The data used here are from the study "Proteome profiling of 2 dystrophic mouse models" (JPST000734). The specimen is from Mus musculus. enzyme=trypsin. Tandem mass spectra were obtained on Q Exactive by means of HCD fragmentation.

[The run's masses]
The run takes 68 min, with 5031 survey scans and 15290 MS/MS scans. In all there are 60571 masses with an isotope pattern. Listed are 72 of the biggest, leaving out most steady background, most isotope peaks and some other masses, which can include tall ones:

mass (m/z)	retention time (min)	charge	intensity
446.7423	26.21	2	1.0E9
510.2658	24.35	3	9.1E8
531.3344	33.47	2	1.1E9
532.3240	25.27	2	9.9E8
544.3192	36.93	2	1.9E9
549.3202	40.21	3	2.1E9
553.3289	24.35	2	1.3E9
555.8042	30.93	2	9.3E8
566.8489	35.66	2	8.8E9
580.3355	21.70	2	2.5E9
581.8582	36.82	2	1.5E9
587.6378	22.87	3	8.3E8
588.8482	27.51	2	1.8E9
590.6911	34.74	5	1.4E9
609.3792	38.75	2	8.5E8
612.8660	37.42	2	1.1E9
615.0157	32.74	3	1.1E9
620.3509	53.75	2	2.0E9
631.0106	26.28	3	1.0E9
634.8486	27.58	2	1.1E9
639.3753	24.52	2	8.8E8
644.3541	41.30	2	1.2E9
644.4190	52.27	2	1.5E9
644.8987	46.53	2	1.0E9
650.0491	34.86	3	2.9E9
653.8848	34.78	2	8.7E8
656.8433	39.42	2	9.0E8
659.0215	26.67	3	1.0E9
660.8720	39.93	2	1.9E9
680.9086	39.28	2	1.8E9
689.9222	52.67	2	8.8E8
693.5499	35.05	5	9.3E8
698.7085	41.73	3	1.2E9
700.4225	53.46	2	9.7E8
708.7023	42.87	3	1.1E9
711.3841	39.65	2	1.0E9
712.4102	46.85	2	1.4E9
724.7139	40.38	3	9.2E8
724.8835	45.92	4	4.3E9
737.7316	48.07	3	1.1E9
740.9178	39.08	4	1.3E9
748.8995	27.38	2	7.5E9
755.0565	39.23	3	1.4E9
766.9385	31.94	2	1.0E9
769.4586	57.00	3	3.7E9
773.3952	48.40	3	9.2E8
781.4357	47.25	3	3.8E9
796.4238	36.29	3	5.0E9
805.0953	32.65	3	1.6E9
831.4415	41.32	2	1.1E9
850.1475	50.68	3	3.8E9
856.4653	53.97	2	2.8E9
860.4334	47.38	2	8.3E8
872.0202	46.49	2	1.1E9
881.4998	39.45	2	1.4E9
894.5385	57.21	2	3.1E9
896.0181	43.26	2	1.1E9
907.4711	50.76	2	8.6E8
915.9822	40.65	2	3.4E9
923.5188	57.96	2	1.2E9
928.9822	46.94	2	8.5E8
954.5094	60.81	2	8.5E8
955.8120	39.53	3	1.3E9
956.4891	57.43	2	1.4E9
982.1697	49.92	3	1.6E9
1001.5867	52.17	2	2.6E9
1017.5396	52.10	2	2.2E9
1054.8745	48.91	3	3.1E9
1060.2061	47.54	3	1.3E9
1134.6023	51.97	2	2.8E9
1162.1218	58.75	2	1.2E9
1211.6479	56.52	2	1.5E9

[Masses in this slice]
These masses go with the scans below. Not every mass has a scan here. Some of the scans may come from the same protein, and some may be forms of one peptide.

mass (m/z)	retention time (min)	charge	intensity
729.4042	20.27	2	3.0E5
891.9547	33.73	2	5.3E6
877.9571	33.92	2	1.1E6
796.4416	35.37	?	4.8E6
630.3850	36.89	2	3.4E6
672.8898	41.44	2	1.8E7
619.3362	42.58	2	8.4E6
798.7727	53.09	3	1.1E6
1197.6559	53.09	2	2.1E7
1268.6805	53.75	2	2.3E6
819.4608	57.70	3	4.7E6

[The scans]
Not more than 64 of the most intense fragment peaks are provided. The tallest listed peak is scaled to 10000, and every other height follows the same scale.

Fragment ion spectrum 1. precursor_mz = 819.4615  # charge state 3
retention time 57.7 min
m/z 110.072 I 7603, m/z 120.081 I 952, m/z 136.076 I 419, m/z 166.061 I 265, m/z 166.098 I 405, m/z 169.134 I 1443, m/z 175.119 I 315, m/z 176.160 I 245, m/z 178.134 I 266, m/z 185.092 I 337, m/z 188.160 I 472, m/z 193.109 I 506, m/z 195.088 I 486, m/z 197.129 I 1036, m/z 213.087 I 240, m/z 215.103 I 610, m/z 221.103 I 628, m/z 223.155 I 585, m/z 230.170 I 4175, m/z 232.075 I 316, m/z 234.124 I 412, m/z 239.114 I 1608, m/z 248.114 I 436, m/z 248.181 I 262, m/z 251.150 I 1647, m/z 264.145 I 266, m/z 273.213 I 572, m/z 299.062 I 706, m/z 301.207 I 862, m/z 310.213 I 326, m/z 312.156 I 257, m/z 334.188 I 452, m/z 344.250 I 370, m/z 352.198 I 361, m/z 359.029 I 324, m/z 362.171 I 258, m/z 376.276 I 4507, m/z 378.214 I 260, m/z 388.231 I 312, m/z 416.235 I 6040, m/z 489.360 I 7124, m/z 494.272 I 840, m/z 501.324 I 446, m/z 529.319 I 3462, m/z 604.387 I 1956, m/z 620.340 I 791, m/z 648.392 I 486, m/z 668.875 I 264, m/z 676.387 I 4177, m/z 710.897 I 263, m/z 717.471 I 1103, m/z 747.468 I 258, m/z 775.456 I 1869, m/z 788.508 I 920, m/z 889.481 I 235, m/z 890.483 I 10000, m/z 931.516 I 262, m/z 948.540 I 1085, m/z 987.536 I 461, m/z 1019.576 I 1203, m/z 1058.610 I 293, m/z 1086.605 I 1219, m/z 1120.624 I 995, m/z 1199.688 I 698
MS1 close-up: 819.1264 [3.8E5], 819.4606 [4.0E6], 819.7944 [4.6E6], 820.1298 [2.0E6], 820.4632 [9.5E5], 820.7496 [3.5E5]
Annotation: 110.072 [Imm-H], 120.081 [Imm-F], 169.134 [internal-PV-CO], 185.092 [internal-DP-CO], 197.129 [internal-PV], 213.087 [internal-DP], 215.103 [internal-VD], 221.103 [internal-HT-H2O], 223.155 [internal-LH-CO], 230.170 [intact tag], 232.075 [internal-AC[Carbamidomethyl]], 239.114 [internal-HT], 251.150 [internal-LH], 273.213 [a1], 301.207 [b1], 310.213 [internal-PVL], 312.156 [internal-VDP], 334.188 [internal-LHT-H2O], 352.198 [internal-LHT], 362.171 [internal-FVD], 376.276 [y1], 416.235 [b2], 489.360 [y2], 501.324 [a3], 529.319 [b3], 604.387 [y3], 620.340 [y9-H2O²⁺], 648.392 [a4], 668.875 [b10²⁺], 676.387 [b4], 717.471 [y4], 775.456 [b5], 788.508 [y5], 890.483 [b6], 931.516 [y6-NH3], 948.540 [y6], 987.536 [b7], 1019.576 [y7], 1058.610 [a8], 1086.605 [b8], 1120.624 [y8], 1199.688 [b9]
Call: [TMT6plex]-ADIFVDPVLHTAC[Carbamidomethyl]ALDIK[TMT6plex]
ID confidence: 0.99
Protein: Golgi apparatus protein 1 (Glg1, Q61543)

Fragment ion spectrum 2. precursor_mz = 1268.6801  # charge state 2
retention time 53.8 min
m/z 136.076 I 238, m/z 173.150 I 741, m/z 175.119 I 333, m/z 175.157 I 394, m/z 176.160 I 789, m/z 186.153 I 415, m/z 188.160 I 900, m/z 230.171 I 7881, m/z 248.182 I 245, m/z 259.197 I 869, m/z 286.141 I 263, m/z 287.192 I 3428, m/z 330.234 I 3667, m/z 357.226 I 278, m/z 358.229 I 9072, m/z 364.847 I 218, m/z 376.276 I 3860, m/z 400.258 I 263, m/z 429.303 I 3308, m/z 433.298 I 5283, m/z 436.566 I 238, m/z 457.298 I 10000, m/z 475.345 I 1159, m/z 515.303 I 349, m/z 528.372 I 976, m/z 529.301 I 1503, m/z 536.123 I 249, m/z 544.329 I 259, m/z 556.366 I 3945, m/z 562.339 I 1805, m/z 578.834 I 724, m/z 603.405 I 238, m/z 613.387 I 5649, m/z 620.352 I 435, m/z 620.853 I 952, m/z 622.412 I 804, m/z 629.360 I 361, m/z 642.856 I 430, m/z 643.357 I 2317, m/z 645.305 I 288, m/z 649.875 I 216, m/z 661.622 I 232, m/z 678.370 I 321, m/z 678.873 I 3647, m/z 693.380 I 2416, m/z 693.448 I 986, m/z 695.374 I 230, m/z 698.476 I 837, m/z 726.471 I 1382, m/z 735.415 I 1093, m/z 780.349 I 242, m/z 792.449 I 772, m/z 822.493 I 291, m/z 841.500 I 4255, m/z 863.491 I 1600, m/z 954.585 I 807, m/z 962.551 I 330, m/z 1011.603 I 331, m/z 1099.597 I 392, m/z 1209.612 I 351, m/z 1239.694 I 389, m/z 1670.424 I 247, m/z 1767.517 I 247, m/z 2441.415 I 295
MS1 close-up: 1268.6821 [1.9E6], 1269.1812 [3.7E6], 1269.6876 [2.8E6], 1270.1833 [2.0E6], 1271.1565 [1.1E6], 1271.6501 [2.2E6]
Annotation: 230.171 [intact tag], 259.197 [a1], 286.141 [internal-GID], 287.192 [b1], 330.234 [a2], 358.229 [b2], 376.276 [y1], 429.303 [a3], 433.298 [y2], 457.298 [b3], 528.372 [a4], 544.329 [y3-H2O], 556.366 [b4], 562.339 [y3], 613.387 [b5], 693.380 [y4], 698.476 [a6], 726.471 [b6], 792.449 [y5], 841.500 [b7], 863.491 [y6], 954.585 [b8], 962.551 [y7], 1011.603 [b9], 1209.612 [y9]
Call: [TMT6plex]-GAVVGIDLGTTNSC[Carbamidomethyl]VAVMEGK[TMT6plex]
ID confidence: 0.99
Protein: Stress-70 protein, mitochondrial (Hspa9, P38647)

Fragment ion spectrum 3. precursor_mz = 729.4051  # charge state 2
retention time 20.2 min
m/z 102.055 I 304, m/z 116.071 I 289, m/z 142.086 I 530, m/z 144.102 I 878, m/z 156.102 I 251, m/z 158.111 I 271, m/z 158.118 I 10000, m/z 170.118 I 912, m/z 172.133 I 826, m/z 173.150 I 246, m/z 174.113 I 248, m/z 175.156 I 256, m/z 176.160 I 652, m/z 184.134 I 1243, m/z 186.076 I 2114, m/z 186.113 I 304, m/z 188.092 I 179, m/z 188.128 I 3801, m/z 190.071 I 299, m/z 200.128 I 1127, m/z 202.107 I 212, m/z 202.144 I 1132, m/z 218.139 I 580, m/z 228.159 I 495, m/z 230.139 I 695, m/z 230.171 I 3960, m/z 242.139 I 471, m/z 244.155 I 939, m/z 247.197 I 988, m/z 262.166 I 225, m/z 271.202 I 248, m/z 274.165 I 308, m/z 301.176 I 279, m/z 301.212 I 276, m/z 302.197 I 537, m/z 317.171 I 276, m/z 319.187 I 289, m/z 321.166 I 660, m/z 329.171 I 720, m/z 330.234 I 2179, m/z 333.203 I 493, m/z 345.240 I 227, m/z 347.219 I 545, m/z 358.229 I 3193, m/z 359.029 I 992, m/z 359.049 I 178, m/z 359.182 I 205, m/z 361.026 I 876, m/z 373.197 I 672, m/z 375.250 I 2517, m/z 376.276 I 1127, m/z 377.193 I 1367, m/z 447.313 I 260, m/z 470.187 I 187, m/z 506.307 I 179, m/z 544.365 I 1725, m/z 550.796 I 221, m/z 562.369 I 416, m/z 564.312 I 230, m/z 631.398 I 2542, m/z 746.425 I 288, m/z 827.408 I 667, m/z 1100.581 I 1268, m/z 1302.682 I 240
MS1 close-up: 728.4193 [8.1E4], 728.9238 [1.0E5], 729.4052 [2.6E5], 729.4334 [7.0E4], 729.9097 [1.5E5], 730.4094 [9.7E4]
Annotation: 102.055 [Imm-E], 230.171 [intact tag], 330.234 [a1], 358.229 [b1], 376.276 [y1], 447.313 [y2], 470.187 [internal-PGAED], 544.365 [y3], 550.796 [y9²⁺], 631.398 [y4], 746.425 [y5], 827.408 [b6], 1100.581 [y9]
Call: [TMT6plex]-QPGAEDSPAK[TMT6plex]
ID confidence: 0.99
Protein: Sphingosine-1-phosphate phosphatase 1 (Sgpp1, Q9JI99)

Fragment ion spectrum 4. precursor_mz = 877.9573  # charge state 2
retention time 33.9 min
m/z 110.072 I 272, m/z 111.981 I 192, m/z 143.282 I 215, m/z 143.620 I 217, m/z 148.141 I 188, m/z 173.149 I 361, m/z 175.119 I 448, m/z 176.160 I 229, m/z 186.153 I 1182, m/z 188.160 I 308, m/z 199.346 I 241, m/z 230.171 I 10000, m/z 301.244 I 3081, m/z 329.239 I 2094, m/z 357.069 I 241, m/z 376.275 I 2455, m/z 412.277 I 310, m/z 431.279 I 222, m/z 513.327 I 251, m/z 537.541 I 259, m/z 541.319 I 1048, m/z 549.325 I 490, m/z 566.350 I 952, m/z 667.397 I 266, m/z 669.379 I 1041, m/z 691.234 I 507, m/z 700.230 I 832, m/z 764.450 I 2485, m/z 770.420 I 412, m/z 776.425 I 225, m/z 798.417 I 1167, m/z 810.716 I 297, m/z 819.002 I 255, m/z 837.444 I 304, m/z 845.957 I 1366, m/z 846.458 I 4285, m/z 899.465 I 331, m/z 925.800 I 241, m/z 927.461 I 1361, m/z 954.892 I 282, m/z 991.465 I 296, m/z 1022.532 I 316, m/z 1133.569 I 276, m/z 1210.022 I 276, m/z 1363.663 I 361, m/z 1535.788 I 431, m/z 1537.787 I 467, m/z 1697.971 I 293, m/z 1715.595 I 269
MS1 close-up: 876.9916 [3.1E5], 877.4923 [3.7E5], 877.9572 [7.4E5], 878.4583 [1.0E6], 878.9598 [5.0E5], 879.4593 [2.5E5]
Annotation: 230.171 [intact tag], 301.244 [a1], 329.239 [b1], 376.275 [y1], 412.277 [b2-CH4SO], 541.319 [b3-CH4SO], 549.325 [y2-NH3], 566.350 [y2], 667.397 [y3], 669.379 [b4-CH4SO], 764.450 [y4], 798.417 [b5-CH4SO], 845.957 [p-CH4SO²⁺], 927.461 [b6-CH4SO], 991.465 [b6], 1022.532 [y6], 1133.569 [y7-NH3]
Call: [TMT6plex]-VM[Oxidation]EQEEPTW[Trp->Kynurenin]K[TMT6plex]
ID confidence: 0.90
Protein: Actin-binding Rho-activating protein (Abra, Q8BUZ1)

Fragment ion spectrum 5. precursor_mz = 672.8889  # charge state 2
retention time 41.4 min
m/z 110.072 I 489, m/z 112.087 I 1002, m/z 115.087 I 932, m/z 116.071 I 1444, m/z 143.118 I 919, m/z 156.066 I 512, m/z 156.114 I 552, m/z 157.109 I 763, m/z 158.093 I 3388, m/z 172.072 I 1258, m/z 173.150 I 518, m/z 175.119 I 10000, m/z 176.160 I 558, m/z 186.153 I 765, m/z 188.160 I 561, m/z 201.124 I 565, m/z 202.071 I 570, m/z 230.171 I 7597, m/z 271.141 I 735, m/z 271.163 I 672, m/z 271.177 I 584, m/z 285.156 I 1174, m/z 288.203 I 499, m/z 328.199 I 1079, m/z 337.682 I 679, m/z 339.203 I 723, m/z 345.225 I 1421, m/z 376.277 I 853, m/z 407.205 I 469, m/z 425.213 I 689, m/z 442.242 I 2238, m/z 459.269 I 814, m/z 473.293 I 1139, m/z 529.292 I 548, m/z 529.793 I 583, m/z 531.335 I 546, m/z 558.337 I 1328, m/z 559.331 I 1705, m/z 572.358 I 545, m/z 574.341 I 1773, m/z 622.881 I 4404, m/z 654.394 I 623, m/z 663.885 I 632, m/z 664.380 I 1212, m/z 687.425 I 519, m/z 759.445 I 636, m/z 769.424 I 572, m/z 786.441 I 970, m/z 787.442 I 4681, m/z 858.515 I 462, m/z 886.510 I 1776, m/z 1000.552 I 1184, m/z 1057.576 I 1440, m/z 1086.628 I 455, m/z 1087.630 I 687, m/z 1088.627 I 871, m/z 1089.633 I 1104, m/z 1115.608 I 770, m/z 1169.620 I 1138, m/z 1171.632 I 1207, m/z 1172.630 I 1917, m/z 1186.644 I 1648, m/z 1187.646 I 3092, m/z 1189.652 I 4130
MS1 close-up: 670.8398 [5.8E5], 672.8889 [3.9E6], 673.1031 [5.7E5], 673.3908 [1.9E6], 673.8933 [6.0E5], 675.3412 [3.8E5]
Annotation: 112.087 [Imm-R-NH3], 157.109 [y1-H2O], 158.093 [y1-NH3], 172.072 [internal-NG], 175.119 [y1], 230.171 [intact tag], 271.141 [internal-VNG], 271.177 [y2-NH3], 285.156 [internal-NGL], 288.203 [y2], 328.199 [y3-NH3], 345.225 [y3], 442.242 [y4-NH3], 459.269 [y4], 529.292 [b7²⁺], 529.793 [b7²⁺+i], 531.335 [a2], 558.337 [y5], 559.331 [b2], 654.394 [y6-NH3], 663.885 [p-H2O²⁺], 664.380 [p-NH3²⁺], 759.445 [a4], 769.424 [b4-H2O], 786.441 [y7], 787.442 [b4], 858.515 [a5], 886.510 [b5], 1000.552 [b6], 1057.576 [b7]
Call: [TMT6plex]-TK[Succinyl]DIVNGLR
ID confidence: 0.90
Protein: F-actin-capping protein subunit beta (Capzb, P47757)

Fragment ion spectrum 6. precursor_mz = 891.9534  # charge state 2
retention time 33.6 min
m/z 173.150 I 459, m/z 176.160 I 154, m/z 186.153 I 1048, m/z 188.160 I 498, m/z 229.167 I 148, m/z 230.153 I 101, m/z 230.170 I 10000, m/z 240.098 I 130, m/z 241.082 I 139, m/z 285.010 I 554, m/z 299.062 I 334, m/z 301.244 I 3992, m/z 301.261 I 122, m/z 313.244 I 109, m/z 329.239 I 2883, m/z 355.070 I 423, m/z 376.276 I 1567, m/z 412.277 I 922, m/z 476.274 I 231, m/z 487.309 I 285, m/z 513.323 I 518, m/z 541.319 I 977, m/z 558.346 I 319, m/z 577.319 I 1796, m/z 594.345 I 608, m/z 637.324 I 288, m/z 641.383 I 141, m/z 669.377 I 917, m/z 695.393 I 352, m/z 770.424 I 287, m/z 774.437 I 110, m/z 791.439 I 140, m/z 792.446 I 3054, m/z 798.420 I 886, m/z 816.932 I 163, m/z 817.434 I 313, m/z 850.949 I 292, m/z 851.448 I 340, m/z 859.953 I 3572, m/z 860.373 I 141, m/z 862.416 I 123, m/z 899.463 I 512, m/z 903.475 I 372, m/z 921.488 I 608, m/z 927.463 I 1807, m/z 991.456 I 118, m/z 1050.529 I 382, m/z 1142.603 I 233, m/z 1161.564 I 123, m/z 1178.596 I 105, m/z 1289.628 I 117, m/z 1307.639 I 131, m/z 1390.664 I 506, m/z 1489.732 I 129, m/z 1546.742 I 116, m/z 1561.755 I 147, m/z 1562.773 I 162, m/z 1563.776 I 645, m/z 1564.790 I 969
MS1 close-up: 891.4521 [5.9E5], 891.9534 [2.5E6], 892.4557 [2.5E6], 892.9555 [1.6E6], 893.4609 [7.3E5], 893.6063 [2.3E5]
Compared with scan 4, this peptide measures about 27.99 Da heavier. The peaks in common include scan 4's b1, b6 and y1. Moved by the same mass: that scan's y2 to 594.345, y3 to 695.393, y4 to 792.446, y6 to 1050.529.
Annotation: 230.170 [intact tag], 301.244 [a1], 329.239 [b1], 376.276 [y1], 412.277 [b2-CH4SO], 476.274 [b2], 541.319 [b3-CH4SO], 577.319 [a3], 594.345 [y2], 669.377 [b4-CH4SO], 695.393 [y3], 774.437 [y4-H2O], 792.446 [y4], 798.420 [b5-CH4SO], 859.953 [p-CH4SO²⁺], 862.416 [b5], 903.475 [y5-H2O], 921.488 [y5], 927.463 [b6-CH4SO], 991.456 [b6], 1050.529 [y6], 1161.564 [y7-NH3], 1178.596 [y7], 1289.628 [y8-H2O], 1307.639 [y8], 1390.664 [y9-CH4SO]
Call: [TMT6plex]-VM[Oxidation]EQEEPTW[Dioxidation]K[TMT6plex]
ID confidence: 0.90
Protein: Actin-binding Rho-activating protein (Abra, Q8BUZ1)

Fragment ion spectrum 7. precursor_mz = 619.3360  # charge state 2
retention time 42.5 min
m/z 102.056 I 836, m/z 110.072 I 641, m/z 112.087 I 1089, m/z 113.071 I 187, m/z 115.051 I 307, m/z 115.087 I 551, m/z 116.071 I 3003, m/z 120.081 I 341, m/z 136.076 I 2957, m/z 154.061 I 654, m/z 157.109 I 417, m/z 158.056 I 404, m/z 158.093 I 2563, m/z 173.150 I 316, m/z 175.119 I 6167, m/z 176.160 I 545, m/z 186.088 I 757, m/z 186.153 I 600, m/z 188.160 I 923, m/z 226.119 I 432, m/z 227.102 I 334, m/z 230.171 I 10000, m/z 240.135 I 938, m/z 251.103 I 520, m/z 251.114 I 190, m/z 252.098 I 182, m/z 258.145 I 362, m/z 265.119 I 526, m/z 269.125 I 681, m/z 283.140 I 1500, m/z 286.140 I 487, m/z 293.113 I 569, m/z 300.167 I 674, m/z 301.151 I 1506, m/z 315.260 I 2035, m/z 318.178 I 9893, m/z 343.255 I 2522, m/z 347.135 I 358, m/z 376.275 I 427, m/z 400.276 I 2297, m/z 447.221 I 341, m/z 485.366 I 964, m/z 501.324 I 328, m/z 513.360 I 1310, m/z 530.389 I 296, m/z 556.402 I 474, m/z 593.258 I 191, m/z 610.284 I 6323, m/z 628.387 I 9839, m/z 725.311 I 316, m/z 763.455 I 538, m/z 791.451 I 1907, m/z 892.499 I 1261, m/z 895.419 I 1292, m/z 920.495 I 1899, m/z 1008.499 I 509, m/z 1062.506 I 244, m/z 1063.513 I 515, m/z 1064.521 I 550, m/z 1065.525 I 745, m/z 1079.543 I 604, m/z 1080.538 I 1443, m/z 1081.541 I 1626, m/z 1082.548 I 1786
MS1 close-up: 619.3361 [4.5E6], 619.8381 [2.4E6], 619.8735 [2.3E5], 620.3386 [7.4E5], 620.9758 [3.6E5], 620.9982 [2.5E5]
Annotation: 102.056 [Imm-E], 112.087 [Imm-R-NH3], 136.076 [Imm-Y], 157.109 [y1-H2O], 158.093 [y1-NH3], 175.119 [y1], 230.171 [intact tag], 265.119 [internal-YE-CO], 286.140 [internal-GLD], 293.113 [internal-YE], 300.167 [y2-H2O], 301.151 [y2-NH3], 315.260 [a1], 318.178 [y2], 343.255 [b1], 400.276 [b2], 447.221 [y3], 485.366 [a3], 513.360 [b3], 593.258 [y4-NH3], 610.284 [y4], 628.387 [b4], 725.311 [y5], 763.455 [a5], 791.451 [b5], 892.499 [a6], 895.419 [y7], 920.495 [b6]
Call: [TMT6plex]-LGLDYEE[Methyl]R
ID confidence: 0.90
Protein: Prohibitin-2 (Phb2, O35129)

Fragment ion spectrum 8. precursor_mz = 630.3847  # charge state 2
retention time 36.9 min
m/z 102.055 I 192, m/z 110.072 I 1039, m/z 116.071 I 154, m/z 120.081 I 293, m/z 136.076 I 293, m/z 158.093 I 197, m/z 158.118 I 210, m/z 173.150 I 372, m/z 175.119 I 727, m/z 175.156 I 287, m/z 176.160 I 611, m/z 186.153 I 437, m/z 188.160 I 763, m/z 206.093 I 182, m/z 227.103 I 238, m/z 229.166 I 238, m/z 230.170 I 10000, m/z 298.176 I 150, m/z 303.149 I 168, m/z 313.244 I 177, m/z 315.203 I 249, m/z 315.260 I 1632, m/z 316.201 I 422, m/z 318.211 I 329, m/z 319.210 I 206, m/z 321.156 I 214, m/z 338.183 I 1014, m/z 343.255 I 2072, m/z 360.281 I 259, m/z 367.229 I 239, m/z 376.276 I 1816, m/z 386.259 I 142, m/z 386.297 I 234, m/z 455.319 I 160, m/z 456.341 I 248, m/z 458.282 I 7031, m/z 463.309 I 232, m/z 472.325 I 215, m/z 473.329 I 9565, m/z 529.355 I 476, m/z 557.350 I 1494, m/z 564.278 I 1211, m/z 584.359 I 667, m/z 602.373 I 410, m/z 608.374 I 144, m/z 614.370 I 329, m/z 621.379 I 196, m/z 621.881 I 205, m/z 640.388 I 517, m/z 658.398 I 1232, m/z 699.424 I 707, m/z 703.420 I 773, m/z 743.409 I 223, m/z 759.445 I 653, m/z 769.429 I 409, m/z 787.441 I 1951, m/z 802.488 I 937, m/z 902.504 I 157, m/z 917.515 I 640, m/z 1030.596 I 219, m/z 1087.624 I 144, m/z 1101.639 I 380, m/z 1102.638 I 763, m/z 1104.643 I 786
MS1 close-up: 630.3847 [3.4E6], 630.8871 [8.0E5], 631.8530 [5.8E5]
Annotation: 102.055 [Imm-E], 227.103 [internal-EP], 230.170 [intact tag], 315.260 [a1], 343.255 [b1], 376.276 [y1], 455.319 [y2-H2O], 458.282 [b2], 473.329 [y2], 529.355 [a3], 557.350 [b3], 584.359 [y3-H2O], 602.373 [y3], 621.379 [p-H2O²⁺], 621.881 [p-H2O²⁺+i], 640.388 [b4-H2O], 658.398 [b4], 703.420 [y4], 759.445 [a5], 769.429 [b5-H2O], 787.441 [b5], 802.488 [y5], 917.515 [y6]
Call: [TMT6plex]-LDVTEPK[TMT6plex]
ID confidence: 0.99
Protein: Obscurin (Obscn, A2AAJ9)

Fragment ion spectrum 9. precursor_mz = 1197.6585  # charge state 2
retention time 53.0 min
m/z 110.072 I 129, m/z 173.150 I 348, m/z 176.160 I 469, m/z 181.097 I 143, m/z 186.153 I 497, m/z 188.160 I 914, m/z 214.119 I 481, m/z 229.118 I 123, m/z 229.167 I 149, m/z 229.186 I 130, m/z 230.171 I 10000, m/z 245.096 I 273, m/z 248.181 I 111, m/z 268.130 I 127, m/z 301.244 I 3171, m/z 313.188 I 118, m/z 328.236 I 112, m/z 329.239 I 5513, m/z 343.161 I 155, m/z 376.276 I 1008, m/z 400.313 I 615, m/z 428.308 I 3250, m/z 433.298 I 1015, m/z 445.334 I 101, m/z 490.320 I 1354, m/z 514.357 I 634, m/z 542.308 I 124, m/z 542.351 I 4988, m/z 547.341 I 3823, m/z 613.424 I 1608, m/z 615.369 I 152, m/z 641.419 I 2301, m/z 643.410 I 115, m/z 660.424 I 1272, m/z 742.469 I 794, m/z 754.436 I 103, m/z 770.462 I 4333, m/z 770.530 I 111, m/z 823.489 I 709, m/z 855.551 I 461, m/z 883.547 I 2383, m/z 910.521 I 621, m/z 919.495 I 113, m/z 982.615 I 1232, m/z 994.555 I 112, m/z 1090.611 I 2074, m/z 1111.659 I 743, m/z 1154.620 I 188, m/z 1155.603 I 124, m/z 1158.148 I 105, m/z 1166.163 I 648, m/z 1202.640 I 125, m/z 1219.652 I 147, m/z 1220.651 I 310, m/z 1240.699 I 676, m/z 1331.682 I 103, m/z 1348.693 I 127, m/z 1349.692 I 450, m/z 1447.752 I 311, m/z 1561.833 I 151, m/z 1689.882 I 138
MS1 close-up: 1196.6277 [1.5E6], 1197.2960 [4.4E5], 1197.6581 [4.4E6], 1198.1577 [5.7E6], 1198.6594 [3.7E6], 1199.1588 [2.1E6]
Annotation: 214.119 [internal-VN], 229.118 [internal-VE], 230.171 [intact tag], 245.096 [internal-PM[Oxidation]], 301.244 [a1], 313.188 [internal-VNV], 329.239 [b1], 343.161 [internal-NVE], 376.276 [y1], 400.313 [a2], 428.308 [b2], 433.298 [y2], 490.320 [y3], 514.357 [a3], 542.351 [b3], 547.341 [y4], 613.424 [a4], 641.419 [b4], 660.424 [y5], 742.469 [a5], 770.462 [b5], 823.489 [y6], 855.551 [a6], 883.547 [b6], 910.521 [y7], 982.615 [b7], 1090.611 [y9-CH4SO], 1111.659 [b8], 1154.620 [y9], 1219.652 [y10-CH4SO], 1240.699 [b9], 1348.693 [y11-CH4SO], 1689.882 [y14-CH4SO]
Call: [TMT6plex]-VVNVEIVEEPM[Oxidation]SYIGGGK[TMT6plex]
ID confidence: 0.99
Protein: Synemin (Synm, Q70IV5)

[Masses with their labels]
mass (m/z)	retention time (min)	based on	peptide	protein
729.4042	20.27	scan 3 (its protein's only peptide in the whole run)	[TMT6plex]-QPGAEDSPAK[TMT6plex]	Sgpp1 (rests on one peptide)
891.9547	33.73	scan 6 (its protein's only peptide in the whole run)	[TMT6plex]-VM[Oxidation]EQEEPTW[Dioxidation]K[TMT6plex]	Abra (rests on one peptide)
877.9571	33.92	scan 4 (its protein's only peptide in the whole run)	[TMT6plex]-VM[Oxidation]EQEEPTW[Trp->Kynurenin]K[TMT6plex]	Abra (rests on one peptide)
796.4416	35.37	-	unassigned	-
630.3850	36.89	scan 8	[TMT6plex]-LDVTEPK[TMT6plex]	Obscn
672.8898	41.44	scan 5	[TMT6plex]-TK[Succinyl]DIVNGLR	Capzb
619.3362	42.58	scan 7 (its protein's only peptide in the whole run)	[TMT6plex]-LGLDYEE[Methyl]R	Phb2 (rests on one peptide)
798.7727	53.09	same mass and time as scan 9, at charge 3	[TMT6plex]-VVNVEIVEEPM[Oxidation]SYIGGGK[TMT6plex]	Synm
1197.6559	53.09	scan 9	[TMT6plex]-VVNVEIVEEPM[Oxidation]SYIGGGK[TMT6plex]	Synm
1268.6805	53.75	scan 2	[TMT6plex]-GAVVGIDLGTTNSC[Carbamidomethyl]VAVMEGK[TMT6plex]	Hspa9
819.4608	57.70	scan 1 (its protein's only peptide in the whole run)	[TMT6plex]-ADIFVDPVLHTAC[Carbamidomethyl]ALDIK[TMT6plex]	Glg1 (rests on one peptide)